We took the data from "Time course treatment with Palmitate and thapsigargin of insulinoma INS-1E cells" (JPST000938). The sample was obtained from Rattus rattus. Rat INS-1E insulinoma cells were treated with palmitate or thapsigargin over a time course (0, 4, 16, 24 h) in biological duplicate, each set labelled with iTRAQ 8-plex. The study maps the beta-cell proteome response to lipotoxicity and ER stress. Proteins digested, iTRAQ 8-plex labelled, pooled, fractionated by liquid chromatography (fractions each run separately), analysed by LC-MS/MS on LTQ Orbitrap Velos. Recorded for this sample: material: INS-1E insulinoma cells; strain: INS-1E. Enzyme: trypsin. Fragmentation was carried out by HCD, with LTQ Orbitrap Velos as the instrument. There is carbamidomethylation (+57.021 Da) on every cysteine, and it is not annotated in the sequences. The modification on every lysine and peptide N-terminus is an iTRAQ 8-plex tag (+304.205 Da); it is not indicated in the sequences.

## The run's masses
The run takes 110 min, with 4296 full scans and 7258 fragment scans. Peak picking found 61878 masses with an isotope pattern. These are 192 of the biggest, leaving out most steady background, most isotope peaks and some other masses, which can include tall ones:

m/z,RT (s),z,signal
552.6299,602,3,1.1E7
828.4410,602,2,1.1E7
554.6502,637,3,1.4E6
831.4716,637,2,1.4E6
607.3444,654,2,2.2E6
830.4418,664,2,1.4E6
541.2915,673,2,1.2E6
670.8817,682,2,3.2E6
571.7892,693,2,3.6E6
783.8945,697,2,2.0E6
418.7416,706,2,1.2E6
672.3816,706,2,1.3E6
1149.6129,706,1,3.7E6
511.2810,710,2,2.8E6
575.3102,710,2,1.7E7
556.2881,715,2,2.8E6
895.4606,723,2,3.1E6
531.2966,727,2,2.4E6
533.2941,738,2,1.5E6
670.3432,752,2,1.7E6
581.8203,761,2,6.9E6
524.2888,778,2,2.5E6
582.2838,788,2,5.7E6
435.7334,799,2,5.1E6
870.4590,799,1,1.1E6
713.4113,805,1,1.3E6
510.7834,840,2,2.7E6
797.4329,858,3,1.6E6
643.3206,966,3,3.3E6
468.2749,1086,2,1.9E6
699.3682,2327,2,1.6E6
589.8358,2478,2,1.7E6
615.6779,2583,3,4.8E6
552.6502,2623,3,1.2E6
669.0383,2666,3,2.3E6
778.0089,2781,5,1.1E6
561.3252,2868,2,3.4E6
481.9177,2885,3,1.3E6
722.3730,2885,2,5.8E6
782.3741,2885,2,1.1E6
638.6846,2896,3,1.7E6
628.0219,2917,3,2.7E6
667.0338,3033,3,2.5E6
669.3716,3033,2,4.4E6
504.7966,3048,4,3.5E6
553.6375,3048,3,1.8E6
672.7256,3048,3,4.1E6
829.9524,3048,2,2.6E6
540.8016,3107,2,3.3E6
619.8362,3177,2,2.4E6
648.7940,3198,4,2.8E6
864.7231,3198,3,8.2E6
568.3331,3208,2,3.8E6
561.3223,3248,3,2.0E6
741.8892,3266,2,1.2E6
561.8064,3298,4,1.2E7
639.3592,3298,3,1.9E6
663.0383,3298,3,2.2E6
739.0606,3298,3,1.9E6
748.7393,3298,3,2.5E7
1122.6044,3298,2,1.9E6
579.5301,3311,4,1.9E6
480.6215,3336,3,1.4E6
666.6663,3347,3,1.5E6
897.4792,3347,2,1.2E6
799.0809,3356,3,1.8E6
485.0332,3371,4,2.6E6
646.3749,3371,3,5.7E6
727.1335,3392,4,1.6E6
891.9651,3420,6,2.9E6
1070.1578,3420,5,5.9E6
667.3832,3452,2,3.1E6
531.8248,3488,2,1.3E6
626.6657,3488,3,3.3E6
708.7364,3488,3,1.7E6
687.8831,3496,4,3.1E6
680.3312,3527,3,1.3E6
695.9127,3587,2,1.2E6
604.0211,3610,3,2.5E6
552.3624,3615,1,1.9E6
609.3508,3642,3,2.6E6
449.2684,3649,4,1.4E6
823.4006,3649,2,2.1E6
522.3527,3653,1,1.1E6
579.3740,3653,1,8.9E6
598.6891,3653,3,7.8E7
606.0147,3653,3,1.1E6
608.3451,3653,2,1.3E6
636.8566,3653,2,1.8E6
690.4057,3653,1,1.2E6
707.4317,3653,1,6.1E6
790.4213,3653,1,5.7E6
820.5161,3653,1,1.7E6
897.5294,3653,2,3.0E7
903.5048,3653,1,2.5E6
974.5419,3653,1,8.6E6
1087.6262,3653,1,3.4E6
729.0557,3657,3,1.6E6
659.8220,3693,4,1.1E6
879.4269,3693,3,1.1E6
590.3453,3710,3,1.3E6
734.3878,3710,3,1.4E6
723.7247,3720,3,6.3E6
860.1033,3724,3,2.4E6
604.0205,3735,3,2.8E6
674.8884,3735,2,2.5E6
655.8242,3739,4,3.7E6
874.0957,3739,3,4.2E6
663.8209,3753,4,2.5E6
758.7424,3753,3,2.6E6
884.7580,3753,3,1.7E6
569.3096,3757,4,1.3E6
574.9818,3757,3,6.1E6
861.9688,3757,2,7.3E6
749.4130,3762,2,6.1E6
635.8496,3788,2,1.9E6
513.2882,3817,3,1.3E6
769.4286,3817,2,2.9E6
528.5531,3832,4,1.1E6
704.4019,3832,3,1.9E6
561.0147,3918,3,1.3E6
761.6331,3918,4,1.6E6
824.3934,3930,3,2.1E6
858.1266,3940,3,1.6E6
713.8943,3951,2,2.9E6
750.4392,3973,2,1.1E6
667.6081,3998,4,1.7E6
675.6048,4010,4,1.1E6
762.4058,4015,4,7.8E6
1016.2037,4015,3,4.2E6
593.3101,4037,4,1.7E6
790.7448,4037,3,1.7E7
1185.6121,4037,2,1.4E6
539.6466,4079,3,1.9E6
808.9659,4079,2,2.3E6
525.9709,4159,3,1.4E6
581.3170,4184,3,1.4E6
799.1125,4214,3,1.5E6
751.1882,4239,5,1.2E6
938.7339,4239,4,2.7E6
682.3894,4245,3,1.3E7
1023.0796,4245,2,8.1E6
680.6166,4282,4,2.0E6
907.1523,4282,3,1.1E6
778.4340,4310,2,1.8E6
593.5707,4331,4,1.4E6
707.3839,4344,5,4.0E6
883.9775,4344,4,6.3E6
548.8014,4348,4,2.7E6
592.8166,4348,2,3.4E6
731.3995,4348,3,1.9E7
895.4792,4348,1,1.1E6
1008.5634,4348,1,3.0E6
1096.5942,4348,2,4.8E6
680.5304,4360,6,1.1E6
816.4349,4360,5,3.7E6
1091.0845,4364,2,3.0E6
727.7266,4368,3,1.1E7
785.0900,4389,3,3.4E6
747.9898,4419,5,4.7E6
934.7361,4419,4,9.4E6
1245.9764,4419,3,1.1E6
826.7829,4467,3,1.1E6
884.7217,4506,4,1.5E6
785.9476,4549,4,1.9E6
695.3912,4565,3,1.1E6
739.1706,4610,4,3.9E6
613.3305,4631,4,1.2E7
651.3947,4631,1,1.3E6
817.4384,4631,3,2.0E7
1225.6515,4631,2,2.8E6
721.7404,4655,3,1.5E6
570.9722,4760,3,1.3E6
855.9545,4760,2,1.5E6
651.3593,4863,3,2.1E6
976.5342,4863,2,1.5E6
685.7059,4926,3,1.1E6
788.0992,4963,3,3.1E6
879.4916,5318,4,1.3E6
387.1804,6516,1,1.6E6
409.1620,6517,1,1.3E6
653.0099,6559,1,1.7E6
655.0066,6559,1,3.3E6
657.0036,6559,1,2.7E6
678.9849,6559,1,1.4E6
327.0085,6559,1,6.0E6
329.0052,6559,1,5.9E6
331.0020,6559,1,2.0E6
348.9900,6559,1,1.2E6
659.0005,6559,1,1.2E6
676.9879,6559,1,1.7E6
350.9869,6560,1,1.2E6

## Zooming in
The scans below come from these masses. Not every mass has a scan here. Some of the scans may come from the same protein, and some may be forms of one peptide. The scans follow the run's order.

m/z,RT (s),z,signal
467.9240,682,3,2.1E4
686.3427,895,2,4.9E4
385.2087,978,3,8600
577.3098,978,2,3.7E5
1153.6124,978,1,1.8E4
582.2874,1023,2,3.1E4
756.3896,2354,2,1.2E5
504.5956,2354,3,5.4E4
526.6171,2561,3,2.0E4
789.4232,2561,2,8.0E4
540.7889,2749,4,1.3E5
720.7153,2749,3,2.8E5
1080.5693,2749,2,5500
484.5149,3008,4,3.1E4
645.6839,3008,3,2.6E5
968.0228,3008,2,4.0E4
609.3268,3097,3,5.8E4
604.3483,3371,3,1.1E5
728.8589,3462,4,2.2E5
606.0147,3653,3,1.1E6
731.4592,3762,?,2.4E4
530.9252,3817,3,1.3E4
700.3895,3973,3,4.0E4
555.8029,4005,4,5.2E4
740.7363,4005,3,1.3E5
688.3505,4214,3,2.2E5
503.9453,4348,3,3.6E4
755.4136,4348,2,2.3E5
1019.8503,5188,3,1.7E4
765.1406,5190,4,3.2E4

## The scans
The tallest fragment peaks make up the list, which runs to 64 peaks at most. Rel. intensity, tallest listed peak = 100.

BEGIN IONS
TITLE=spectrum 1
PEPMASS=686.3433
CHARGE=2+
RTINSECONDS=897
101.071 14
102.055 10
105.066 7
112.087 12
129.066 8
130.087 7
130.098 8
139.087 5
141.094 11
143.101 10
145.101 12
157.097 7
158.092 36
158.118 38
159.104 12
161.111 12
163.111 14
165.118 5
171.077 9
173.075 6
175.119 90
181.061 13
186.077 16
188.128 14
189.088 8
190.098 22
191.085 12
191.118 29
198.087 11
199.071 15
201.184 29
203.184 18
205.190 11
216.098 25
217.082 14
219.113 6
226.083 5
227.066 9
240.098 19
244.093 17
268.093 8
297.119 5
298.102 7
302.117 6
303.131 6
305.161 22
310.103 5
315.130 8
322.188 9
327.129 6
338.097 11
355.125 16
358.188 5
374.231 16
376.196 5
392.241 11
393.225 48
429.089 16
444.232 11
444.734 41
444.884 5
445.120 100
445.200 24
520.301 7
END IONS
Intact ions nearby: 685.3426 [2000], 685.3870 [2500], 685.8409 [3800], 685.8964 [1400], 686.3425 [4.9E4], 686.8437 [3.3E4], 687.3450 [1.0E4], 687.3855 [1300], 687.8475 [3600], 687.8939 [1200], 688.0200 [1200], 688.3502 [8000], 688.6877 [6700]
Marked peaks:
101.071: imm Q
102.055: imm E
112.087: imm R-17
158.092: y1-17
175.119: y1
305.161: y2-17
315.130: QDA internal
322.188: y2
376.196: y3-17
392.241: b1
393.225: y3
520.301: b2
Assignment: SQSEQDAFR (99%)
Source protein: Homer protein homolog 1 (Homer1, Q9Z214, Rattus norvegicus)

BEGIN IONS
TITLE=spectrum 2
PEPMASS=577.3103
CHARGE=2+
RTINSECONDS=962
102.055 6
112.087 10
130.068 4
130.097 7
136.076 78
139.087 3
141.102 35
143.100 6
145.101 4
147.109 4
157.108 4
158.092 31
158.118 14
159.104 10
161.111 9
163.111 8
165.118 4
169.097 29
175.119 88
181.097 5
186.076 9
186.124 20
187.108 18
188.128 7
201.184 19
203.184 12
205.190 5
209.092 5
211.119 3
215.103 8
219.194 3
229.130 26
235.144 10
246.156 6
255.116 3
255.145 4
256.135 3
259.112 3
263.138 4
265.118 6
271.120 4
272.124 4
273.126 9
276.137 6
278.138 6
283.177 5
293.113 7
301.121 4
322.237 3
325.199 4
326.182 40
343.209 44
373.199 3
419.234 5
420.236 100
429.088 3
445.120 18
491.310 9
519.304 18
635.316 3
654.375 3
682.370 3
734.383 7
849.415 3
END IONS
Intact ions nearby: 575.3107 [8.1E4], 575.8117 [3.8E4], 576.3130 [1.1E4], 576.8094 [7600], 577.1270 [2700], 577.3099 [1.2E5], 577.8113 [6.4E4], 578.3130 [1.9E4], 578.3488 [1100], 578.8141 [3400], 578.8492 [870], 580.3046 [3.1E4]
Marked peaks:
102.055: imm E
112.087: imm R-17
136.076: imm Y
141.102: PA-28 internal
157.108: y1-18
158.092: y1-17
169.097: PA internal
175.119: y1
229.130: y2-17
235.144: VY-28 internal
246.156: y2
263.138: VY internal
265.118: YE-28 internal
293.113: YE internal
325.199: y3-18
326.182: y3-17
343.209: y3
420.236: b1
491.310: a2
519.304: b2
635.316: y5
654.375: a3
682.370: b3
734.383: y6
Assignment: DVYEPAR (99%)
Source protein: ADP-ribosylhydrolase ARH3 (Adprs, F7FP45, Rattus norvegicus)

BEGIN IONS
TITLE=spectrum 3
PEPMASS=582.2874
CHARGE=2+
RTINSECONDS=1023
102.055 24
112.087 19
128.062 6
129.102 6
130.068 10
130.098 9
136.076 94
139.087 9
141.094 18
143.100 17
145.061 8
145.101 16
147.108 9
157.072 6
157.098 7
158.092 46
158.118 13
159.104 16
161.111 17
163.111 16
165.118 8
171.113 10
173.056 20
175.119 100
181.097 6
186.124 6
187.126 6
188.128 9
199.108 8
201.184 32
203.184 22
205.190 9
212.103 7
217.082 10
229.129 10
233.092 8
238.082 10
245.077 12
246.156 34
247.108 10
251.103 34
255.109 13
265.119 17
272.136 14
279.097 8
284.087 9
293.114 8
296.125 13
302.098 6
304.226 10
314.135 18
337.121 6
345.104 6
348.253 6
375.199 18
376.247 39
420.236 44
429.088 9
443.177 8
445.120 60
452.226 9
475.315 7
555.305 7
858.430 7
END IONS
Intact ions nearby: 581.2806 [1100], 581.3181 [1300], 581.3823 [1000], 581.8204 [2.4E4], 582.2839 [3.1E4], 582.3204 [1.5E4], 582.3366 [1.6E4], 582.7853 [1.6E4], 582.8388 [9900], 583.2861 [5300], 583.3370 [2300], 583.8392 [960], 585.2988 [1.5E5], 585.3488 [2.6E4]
Marked peaks: no ion series assigned
Assignment: no peptide assigned

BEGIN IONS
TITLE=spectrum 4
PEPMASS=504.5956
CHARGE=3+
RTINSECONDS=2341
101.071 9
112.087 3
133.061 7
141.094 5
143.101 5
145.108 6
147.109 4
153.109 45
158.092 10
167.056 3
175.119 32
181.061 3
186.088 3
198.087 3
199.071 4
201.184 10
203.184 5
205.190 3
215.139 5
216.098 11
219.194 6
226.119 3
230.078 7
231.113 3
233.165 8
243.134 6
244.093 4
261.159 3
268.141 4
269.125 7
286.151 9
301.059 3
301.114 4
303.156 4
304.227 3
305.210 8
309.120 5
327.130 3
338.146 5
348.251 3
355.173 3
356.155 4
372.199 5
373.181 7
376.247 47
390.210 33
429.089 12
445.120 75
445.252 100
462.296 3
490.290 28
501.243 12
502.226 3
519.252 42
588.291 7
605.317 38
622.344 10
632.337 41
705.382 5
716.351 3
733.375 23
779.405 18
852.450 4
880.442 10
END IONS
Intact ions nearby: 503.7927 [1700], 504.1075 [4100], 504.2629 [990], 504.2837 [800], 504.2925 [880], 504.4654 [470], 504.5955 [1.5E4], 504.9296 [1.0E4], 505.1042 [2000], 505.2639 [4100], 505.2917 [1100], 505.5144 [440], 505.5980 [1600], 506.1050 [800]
Marked peaks:
101.071: imm Q
112.087: imm R-17
158.092: y1-17
175.119: y1
198.087: SQ-18 internal
215.139: LE-28 internal
216.098: SQ internal
230.078: ND internal
233.165: FL-28 internal
243.134: LE internal
244.093: DQ internal
261.159: FL internal
286.151: y2-17
303.156: y7^3
305.210: tag ion
348.251: a1
372.199: y3-18
373.181: y3-17
376.247: b1
390.210: y3
462.296: a2
490.290: b2
501.243: y4-18
502.226: y4-17
519.252: y4
588.291: b3-17
605.317: b3
632.337: y5
705.382: a4
716.351: b4-17
733.375: b4
779.405: y6
852.450: a5
880.442: b5
Assignment: ANDQFLESQR (99%)
Source protein: Rab GTPase-binding effector protein 1 (Rabep1, O35550, Rattus norvegicus)

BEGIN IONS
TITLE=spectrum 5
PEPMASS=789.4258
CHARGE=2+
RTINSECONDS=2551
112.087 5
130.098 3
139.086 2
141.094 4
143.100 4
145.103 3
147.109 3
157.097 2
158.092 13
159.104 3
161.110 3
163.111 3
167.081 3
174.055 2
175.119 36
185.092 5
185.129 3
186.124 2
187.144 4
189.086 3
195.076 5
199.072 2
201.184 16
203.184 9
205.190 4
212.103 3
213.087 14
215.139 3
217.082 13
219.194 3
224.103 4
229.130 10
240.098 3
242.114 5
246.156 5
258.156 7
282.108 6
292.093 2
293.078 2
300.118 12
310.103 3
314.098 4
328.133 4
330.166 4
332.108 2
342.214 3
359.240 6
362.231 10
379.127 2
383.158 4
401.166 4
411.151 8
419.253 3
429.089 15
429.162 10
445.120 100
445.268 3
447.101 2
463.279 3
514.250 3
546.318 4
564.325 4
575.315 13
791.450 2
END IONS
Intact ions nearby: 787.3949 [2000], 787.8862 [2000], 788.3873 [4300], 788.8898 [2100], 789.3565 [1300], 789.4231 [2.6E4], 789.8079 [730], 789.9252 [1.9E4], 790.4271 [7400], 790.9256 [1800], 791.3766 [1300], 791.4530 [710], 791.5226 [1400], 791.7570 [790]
Marked peaks:
112.087: imm R-17
158.092: y1-17
175.119: y1
229.130: y2-17
246.156: y2
282.108: PDS-18 internal
300.118: PDS internal
314.098: DSE-18 internal
330.166: SEI internal
332.108: DSE internal
342.214: y3-17
359.240: y3
362.231: b1
429.162: PDSE internal
445.268: b2-18
463.279: b2
546.318: b3-18
564.325: b3
575.315: y5
791.450: b5
Assignment: GTTLNPDSEIAR (95%); or GTTPNLDSEIAR (5%)
More than one peptide fits the precursor and some of the fragments.
Source protein: Cell adhesion molecule CEACAM1 (Ceacam1, P16573, Rattus norvegicus)

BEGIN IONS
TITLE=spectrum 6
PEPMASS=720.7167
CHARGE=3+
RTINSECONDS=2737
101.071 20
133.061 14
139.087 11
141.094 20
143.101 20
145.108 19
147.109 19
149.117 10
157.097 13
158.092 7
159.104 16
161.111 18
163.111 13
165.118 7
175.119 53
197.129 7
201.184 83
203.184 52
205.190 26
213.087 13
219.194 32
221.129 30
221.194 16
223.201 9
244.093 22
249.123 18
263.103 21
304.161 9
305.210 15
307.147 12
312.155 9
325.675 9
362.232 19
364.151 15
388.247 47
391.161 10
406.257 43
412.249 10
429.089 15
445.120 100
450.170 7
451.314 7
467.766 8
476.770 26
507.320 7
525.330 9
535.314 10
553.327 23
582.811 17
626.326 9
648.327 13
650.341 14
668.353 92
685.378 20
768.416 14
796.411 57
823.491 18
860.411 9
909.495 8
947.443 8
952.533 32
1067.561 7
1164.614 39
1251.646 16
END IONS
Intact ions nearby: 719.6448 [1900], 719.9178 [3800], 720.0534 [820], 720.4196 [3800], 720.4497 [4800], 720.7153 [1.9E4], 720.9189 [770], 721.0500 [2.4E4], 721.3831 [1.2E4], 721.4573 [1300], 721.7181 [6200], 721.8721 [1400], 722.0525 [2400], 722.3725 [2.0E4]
Marked peaks:
101.071: imm Q
158.092: y1-17
175.119: y1
304.161: y2
305.210: tag ion
391.161: FDQ internal
406.257: b1
412.249: y4^2
467.766: y5-18^2
476.770: y5^2
525.330: a2
535.314: b2-18
553.327: b2
582.811: y7^2
626.326: y8^2
650.341: b3-18
668.353: b3
768.416: a4
796.411: b4
823.491: y4
909.495: b5
952.533: y5
1067.561: y6
1164.614: y7
1251.646: y8
Assignment: TFDQLSPDESKER (99%)
Source protein: Reticulocalbin-1 (Rcn1, D3ZUB0, Rattus norvegicus)

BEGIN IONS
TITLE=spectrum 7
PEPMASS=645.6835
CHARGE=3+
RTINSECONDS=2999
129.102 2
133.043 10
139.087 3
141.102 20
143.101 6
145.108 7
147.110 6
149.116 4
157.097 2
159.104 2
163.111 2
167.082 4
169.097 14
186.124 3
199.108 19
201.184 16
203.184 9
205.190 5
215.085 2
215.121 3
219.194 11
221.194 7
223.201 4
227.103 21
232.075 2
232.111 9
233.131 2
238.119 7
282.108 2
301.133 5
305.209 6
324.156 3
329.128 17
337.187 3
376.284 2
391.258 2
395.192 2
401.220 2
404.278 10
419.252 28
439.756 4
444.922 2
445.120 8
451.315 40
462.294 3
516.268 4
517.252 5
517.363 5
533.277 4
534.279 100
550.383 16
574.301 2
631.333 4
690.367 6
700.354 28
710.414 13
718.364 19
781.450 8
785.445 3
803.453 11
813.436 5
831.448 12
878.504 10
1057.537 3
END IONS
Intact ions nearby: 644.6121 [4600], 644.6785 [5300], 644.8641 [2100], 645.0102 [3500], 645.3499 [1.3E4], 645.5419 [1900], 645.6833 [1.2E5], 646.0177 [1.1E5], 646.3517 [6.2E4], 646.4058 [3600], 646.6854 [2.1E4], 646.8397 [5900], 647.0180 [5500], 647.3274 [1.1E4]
Marked peaks:
133.043: imm C(cam)
141.102: PA-28 internal
169.097: PA internal
199.108: PE-28 internal
227.103: PE internal
232.075: AC internal
305.209: tag ion
324.156: PEP internal
329.128: PAC internal
391.258: a1
395.192: PEPA internal
419.252: b1
439.756: y5^2
451.315: y1
516.268: b2-18
517.252: b2-17
534.279: b2
550.383: y2
631.333: b3
690.367: a4
700.354: b4-18
710.414: y3
718.364: b4
781.450: y4
803.453: a5
813.436: b5-18
831.448: b5
878.504: y5
1057.537: b7
Assignment: NDPSLPEPACVK (99%)
Source protein: Asparagine--tRNA ligase, cytoplasmic (Nars1, F1LPV0, Rattus norvegicus)

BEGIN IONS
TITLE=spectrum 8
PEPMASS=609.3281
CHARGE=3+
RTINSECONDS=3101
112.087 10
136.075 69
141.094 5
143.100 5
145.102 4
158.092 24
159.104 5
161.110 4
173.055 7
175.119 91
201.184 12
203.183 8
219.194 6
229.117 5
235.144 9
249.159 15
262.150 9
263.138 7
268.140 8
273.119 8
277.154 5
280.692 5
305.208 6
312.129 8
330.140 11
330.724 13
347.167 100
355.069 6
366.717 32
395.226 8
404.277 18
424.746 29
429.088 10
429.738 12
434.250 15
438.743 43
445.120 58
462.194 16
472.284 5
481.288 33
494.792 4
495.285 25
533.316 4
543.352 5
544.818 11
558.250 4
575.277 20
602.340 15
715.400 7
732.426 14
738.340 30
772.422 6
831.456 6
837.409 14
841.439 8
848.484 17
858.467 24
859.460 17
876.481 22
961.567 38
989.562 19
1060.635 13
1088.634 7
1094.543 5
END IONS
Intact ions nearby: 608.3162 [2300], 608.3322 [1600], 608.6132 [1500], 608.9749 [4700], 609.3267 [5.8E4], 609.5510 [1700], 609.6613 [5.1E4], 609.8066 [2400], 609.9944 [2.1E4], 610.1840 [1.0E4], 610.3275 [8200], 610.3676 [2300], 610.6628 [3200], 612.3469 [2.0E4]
Marked peaks:
112.087: imm R-17
136.075: imm Y
158.092: y1-17
173.055: GD internal
175.119: y1
229.117: LD internal
235.144: VY-28 internal
249.159: YL-28 internal
263.138: VY internal
273.119: y2-17
277.154: YL internal
280.692: b2^2
305.208: tag ion
330.140: y3-17
347.167: y3
366.717: b4^2
395.226: b5^2
404.277: b1
429.738: b6-18^2
438.743: b6^2
462.194: y4
495.285: b7^2
543.352: b2-17
544.818: b8^2
558.250: y5-17
575.277: y5
715.400: b4-17
732.426: b4
738.340: y6
772.422: b5-17
837.409: y7
848.484: a6
858.467: b6-18
859.460: b6-17
876.481: b6
961.567: a7
989.562: b7
1060.635: a8
1088.634: b8
1094.543: y10
Assignment: VRGDGSIVYLDGDR (99%)
Source protein: Deubiquitinating protein VCPIP1 (Vcpip1, Q8CF97, Rattus norvegicus)

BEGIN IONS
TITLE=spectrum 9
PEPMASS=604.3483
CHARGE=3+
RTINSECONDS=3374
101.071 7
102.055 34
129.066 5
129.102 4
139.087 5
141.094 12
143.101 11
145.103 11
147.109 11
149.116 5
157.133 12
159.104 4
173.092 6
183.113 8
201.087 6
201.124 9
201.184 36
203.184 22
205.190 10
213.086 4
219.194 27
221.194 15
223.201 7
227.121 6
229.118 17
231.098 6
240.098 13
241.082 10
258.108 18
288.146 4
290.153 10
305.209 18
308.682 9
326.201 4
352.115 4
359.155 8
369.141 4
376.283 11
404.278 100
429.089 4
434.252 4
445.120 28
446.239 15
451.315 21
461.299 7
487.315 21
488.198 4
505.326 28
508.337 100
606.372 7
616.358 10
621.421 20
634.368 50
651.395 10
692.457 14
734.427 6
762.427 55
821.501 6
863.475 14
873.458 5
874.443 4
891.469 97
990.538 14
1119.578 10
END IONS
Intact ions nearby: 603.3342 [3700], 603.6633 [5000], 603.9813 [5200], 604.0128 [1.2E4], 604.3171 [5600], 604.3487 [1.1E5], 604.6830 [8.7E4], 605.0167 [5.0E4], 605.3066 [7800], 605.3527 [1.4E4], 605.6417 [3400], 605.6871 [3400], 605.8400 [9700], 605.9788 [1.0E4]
Marked peaks:
101.071: imm Q
102.055: imm E
173.092: EA-28 internal
201.087: EA internal
201.124: EV-28 internal
213.086: TE-18 internal
229.118: EV internal
231.098: TE internal
240.098: EQ-18 internal
258.108: EQ internal
305.209: tag ion
359.155: TEQ internal
376.283: a1
404.278: b1
451.315: y1
487.315: b2-18
488.198: TEQE internal
505.326: b2
508.337: y2
606.372: a3
616.358: b3-18
621.421: y3
634.368: b3
692.457: y4
734.427: a4
762.427: b4
821.501: y5
863.475: a5
873.458: b5-18
874.443: b5-17
891.469: b5
990.538: b6
1119.578: b7
Assignment: VTEQEVEAIGK (99%)
Source protein: Deoxyhypusine hydroxylase (Dohh, Q5PPJ4, Rattus norvegicus)

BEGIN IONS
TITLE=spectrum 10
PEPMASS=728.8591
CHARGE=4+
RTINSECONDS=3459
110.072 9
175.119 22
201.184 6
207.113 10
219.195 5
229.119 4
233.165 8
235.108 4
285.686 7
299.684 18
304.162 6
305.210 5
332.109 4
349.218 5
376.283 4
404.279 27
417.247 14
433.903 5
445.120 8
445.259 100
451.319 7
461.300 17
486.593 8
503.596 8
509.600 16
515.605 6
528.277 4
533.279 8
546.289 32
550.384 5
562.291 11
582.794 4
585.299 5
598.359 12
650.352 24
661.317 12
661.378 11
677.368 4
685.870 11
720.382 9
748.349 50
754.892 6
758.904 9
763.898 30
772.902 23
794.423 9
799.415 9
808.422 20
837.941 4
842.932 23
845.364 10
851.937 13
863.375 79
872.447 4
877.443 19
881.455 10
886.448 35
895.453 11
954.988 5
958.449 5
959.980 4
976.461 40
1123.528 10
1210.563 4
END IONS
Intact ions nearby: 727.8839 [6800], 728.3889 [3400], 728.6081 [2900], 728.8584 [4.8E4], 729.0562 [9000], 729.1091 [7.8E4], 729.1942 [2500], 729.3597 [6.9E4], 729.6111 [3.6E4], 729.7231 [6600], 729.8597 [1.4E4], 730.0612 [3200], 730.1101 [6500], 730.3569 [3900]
Marked peaks:
110.072: imm H
175.119: y1
207.113: SF-28 internal
229.119: LD internal
235.108: SF internal
299.684: b3^2
304.162: y2
305.210: tag ion
332.109: SDE internal
349.218: b4^2
376.283: a1
404.279: b1
417.247: y3
433.903: b9^3
461.300: b2
486.593: b11^3
515.605: b12^3
528.277: y4-18
546.289: y4
598.359: b3
650.352: b9^2
661.317: y5
685.870: b10^2
720.382: b11-18^2
748.349: y6
763.898: b12-18^2
772.902: b12^2
799.415: b13-18^2
808.422: b13^2
842.932: b14-18^2
845.364: y7-18
851.937: b14^2
863.375: y7
886.448: b15-18^2
895.453: b15^2
958.449: y8-18
959.980: b16-18^2
976.461: y8
1123.528: y9
1210.563: y10
Assignment: VGHVTERTDASSASSFLDSDELER (99%)
Source protein: RNA-binding protein 39 (Rbm39, Q5BJP4, Rattus norvegicus)

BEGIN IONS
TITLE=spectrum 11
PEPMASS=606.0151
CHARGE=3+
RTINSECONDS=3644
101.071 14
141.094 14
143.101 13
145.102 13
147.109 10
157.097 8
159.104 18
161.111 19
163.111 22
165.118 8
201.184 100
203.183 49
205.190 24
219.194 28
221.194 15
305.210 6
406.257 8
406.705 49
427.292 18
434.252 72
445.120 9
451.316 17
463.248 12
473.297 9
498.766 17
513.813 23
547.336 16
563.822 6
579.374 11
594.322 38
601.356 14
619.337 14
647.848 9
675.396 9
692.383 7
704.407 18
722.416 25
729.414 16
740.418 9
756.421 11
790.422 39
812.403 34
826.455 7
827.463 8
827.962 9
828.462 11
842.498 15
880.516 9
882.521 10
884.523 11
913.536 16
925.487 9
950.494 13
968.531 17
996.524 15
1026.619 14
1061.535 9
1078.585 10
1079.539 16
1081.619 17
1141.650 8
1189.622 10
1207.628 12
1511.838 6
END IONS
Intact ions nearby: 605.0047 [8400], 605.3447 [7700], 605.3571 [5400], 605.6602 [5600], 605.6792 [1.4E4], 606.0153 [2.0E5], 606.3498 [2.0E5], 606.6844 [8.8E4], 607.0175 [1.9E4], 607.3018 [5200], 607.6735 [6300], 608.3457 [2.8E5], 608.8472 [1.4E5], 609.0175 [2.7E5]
Marked peaks: no ion series assigned
Assignment: none found

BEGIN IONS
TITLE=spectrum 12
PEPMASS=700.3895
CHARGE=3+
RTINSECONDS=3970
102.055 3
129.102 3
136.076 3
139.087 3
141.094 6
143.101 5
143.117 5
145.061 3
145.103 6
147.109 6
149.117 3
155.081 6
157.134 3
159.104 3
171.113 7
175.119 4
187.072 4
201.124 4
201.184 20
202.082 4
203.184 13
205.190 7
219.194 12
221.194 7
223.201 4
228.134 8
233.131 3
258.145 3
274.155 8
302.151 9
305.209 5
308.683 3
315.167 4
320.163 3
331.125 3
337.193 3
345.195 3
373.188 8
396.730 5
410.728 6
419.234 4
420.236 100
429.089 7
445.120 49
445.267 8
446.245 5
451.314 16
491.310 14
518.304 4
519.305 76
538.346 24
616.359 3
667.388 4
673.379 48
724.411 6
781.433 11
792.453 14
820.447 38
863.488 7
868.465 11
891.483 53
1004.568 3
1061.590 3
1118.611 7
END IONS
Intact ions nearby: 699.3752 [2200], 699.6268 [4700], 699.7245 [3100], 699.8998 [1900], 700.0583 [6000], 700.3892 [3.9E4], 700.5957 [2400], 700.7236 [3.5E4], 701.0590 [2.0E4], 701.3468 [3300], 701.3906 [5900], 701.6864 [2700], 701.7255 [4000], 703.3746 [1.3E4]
Marked peaks:
102.055: imm E
143.117: IG-28 internal
145.061: SG internal
155.081: PG internal
171.113: IG internal
187.072: GE internal
201.124: LS internal
202.082: SGG internal
228.134: IGG internal
258.145: GLS internal
302.151: PGF internal
305.209: tag ion
315.167: GGLS internal
331.125: SGGE internal
373.188: PGFA internal
420.236: b1
451.314: y1
491.310: a2
519.305: b2
538.346: y2
616.359: b3
667.388: y3
673.379: b4
724.411: y4
781.433: y5
792.453: a5
820.447: b5
863.488: a6
868.465: y6
891.483: b6
1004.568: b7
1061.590: b8
1118.611: b9
Assignment: DVPGFAIGGLSGGESK (99%)
Source protein: Queuine tRNA-ribosyltransferase catalytic subunit 1 (Qtrt1, Q4QR99, Rattus norvegicus)

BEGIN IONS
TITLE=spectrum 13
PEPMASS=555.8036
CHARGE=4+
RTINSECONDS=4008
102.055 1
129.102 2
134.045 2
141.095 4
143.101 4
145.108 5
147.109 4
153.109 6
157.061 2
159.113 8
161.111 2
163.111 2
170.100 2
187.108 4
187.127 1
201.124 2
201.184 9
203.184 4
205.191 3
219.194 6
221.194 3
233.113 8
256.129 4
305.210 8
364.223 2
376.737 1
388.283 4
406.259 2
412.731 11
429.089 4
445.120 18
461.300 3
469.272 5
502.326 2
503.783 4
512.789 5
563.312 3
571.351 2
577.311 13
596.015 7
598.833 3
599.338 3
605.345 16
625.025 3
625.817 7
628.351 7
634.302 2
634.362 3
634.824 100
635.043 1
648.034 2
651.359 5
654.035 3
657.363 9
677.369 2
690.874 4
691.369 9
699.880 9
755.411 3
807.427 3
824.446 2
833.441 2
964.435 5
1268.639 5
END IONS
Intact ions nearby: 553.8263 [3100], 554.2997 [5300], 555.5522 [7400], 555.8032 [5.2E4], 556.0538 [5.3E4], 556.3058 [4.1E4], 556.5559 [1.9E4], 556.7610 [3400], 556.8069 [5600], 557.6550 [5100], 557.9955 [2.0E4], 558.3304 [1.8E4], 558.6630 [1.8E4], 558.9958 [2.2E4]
Marked peaks:
102.055: imm E
134.045: y1
159.113: SV-28 internal
187.108: SV internal
201.124: IS internal
233.113: y2
305.210: tag ion
406.259: b1
412.731: b4^2
469.272: b5^2
503.783: b6-18^2
512.789: b6^2
577.311: b7^2
605.345: b10^3
625.817: b8-18^2
634.362: b11^3
634.824: b8^2
691.369: b9^2
807.427: b4-17
824.446: b4
1268.639: b8
Assignment: TFRDISEDLKSSVD (99%)
Source protein: Transmembrane protein 245 (Tmem245, D3ZXD8, Rattus norvegicus)

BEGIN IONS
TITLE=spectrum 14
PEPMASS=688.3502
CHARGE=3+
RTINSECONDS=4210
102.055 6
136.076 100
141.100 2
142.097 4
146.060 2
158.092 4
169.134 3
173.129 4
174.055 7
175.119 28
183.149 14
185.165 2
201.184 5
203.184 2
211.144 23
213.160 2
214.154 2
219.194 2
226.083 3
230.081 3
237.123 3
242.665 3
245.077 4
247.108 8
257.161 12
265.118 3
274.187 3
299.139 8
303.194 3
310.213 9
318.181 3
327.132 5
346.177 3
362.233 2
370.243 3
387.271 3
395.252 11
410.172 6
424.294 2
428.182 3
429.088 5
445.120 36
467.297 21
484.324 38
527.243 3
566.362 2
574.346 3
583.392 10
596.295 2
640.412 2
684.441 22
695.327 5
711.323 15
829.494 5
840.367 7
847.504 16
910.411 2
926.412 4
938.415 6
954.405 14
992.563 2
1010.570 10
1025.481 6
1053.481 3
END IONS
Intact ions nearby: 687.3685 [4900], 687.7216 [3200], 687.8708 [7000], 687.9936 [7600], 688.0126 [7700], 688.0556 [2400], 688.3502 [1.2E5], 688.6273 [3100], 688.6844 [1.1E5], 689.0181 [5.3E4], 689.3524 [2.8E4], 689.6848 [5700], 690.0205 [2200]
Marked peaks: no ion series assigned
Assignment: unidentified

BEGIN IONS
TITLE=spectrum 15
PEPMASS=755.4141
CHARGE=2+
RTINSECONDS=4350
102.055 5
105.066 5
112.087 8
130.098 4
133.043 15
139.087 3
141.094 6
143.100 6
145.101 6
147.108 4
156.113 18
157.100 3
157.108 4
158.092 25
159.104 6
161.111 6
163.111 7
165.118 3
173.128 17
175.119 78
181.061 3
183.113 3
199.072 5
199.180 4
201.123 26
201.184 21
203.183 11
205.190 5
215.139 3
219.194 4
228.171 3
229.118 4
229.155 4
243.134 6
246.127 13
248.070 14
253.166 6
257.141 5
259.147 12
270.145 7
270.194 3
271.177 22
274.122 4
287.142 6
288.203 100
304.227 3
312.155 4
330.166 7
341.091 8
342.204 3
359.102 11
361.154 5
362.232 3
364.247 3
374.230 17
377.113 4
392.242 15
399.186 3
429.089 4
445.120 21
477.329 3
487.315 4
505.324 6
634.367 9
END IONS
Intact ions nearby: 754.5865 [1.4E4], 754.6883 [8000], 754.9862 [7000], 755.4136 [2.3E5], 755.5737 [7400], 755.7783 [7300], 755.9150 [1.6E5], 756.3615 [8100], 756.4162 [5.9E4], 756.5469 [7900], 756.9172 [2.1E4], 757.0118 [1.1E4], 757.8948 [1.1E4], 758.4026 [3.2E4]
Marked peaks:
102.055: imm E
112.087: imm R-17
133.043: imm C(cam)
157.108: y1-18
158.092: y1-17
175.119: y1
201.123: LD-28 internal
215.139: LE-28 internal
229.118: LD internal
243.134: LE internal
246.127: CL-28 internal
248.070: SC internal
270.194: y2-18
271.177: y2-17
274.122: CL internal
288.203: y2
312.155: LES-18 internal
330.166: LES internal
342.204: LLD internal
359.102: ESC-18 internal
361.154: SCL internal
364.247: a1
377.113: ESC internal
392.242: b1
477.329: a2
487.315: b2-18
505.324: b2
634.367: b3
Assignment: SLESCLLDLR (99%)
Source protein: Family with sequence similarity 83, member H (Fam83h, A0A0G2K8J4, Rattus norvegicus)

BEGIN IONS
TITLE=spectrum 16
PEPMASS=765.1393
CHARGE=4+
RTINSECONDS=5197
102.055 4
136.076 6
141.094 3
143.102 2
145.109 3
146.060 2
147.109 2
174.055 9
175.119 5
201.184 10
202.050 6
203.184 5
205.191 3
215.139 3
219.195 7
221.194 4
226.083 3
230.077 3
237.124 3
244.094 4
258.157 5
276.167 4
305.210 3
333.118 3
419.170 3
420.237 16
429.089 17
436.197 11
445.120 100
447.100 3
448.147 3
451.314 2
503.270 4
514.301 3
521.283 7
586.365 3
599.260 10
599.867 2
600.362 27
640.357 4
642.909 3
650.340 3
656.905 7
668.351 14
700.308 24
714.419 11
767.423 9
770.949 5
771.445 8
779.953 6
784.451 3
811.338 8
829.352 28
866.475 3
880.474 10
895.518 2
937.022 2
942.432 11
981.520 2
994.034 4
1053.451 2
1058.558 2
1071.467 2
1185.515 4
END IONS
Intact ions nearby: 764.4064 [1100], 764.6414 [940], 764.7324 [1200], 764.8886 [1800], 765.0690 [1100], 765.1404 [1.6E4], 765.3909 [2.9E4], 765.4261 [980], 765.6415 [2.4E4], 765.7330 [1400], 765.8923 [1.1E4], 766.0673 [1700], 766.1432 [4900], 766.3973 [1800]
Marked peaks:
102.055: imm E
136.076: imm Y
175.119: y1
226.083: NE-18 internal
230.077: DN internal
244.094: NE internal
258.157: y2-18
276.167: y2
305.210: tag ion
333.118: NW(diox) internal
419.170: y3-17
420.237: b1
436.197: y3
448.147: DNW(diox) internal
503.270: b2-18
521.283: b2
599.260: y4
600.362: b5^2
640.357: a3
650.340: b3-18
656.905: b6^2
668.351: b3
700.308: y5
714.419: b7^2
767.423: b4
771.445: b8^2
811.338: y6-18
829.352: y6
880.474: b9^2
937.022: b10^2
942.432: y7
994.034: b11^2
1053.451: y8-18
1058.558: b12^2
1071.467: y8
1185.515: y9
Assignment: DTFVKLDNW(diox)LNELETYCTR (90%)
Source protein: Ras-related protein Rab-18 (Rab18, Q5EB77, Rattus norvegicus)

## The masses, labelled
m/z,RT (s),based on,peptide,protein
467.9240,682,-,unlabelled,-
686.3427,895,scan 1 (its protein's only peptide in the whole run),SQSEQDAFR,Homer1 (rests on one peptide)
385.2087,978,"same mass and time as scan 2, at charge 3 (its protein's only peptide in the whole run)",DVYEPAR,Adprs (rests on one peptide)
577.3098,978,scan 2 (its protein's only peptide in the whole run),DVYEPAR,Adprs (rests on one peptide)
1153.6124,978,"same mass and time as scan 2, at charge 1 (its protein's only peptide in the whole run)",DVYEPAR,Adprs (rests on one peptide)
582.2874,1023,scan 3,unlabelled,-
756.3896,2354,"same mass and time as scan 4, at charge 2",ANDQFLESQR,Rabep1
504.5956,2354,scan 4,ANDQFLESQR,Rabep1
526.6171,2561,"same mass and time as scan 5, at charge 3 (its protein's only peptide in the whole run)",GTTLNPDSEIAR,Ceacam1 (rests on one peptide)
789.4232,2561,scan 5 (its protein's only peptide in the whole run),GTTLNPDSEIAR,Ceacam1 (rests on one peptide)
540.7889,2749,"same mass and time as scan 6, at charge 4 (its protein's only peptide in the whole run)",TFDQLSPDESKER,Rcn1 (rests on one peptide)
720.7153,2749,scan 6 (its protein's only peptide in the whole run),TFDQLSPDESKER,Rcn1 (rests on one peptide)
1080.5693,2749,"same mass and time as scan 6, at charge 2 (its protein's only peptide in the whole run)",TFDQLSPDESKER,Rcn1 (rests on one peptide)
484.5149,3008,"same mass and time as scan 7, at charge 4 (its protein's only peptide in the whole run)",NDPSLPEPACVK,Nars1 (rests on one peptide)
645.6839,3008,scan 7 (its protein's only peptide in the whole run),NDPSLPEPACVK,Nars1 (rests on one peptide)
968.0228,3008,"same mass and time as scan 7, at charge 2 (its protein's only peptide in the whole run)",NDPSLPEPACVK,Nars1 (rests on one peptide)
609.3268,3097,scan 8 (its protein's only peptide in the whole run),VRGDGSIVYLDGDR,Vcpip1 (rests on one peptide)
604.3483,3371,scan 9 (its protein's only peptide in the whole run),VTEQEVEAIGK,Dohh (rests on one peptide)
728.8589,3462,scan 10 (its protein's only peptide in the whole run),VGHVTERTDASSASSFLDSDELER,Rbm39 (rests on one peptide)
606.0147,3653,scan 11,unlabelled,-
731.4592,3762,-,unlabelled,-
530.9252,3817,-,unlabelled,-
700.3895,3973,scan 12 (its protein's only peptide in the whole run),DVPGFAIGGLSGGESK,Qtrt1 (rests on one peptide)
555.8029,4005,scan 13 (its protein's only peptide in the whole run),TFRDISEDLKSSVD,Tmem245 (rests on one peptide)
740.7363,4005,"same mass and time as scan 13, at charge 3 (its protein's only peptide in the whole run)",TFRDISEDLKSSVD,Tmem245 (rests on one peptide)
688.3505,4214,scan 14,unlabelled,-
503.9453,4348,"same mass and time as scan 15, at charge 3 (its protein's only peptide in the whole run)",SLESCLLDLR,Fam83h (rests on one peptide)
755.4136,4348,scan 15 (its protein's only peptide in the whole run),SLESCLLDLR,Fam83h (rests on one peptide)
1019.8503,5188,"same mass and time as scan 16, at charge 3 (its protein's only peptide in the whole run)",DTFVKLDNW(diox)LNELETYCTR,Rab18 (rests on one peptide)
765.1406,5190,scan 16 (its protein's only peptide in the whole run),DTFVKLDNW(diox)LNELETYCTR,Rab18 (rests on one peptide)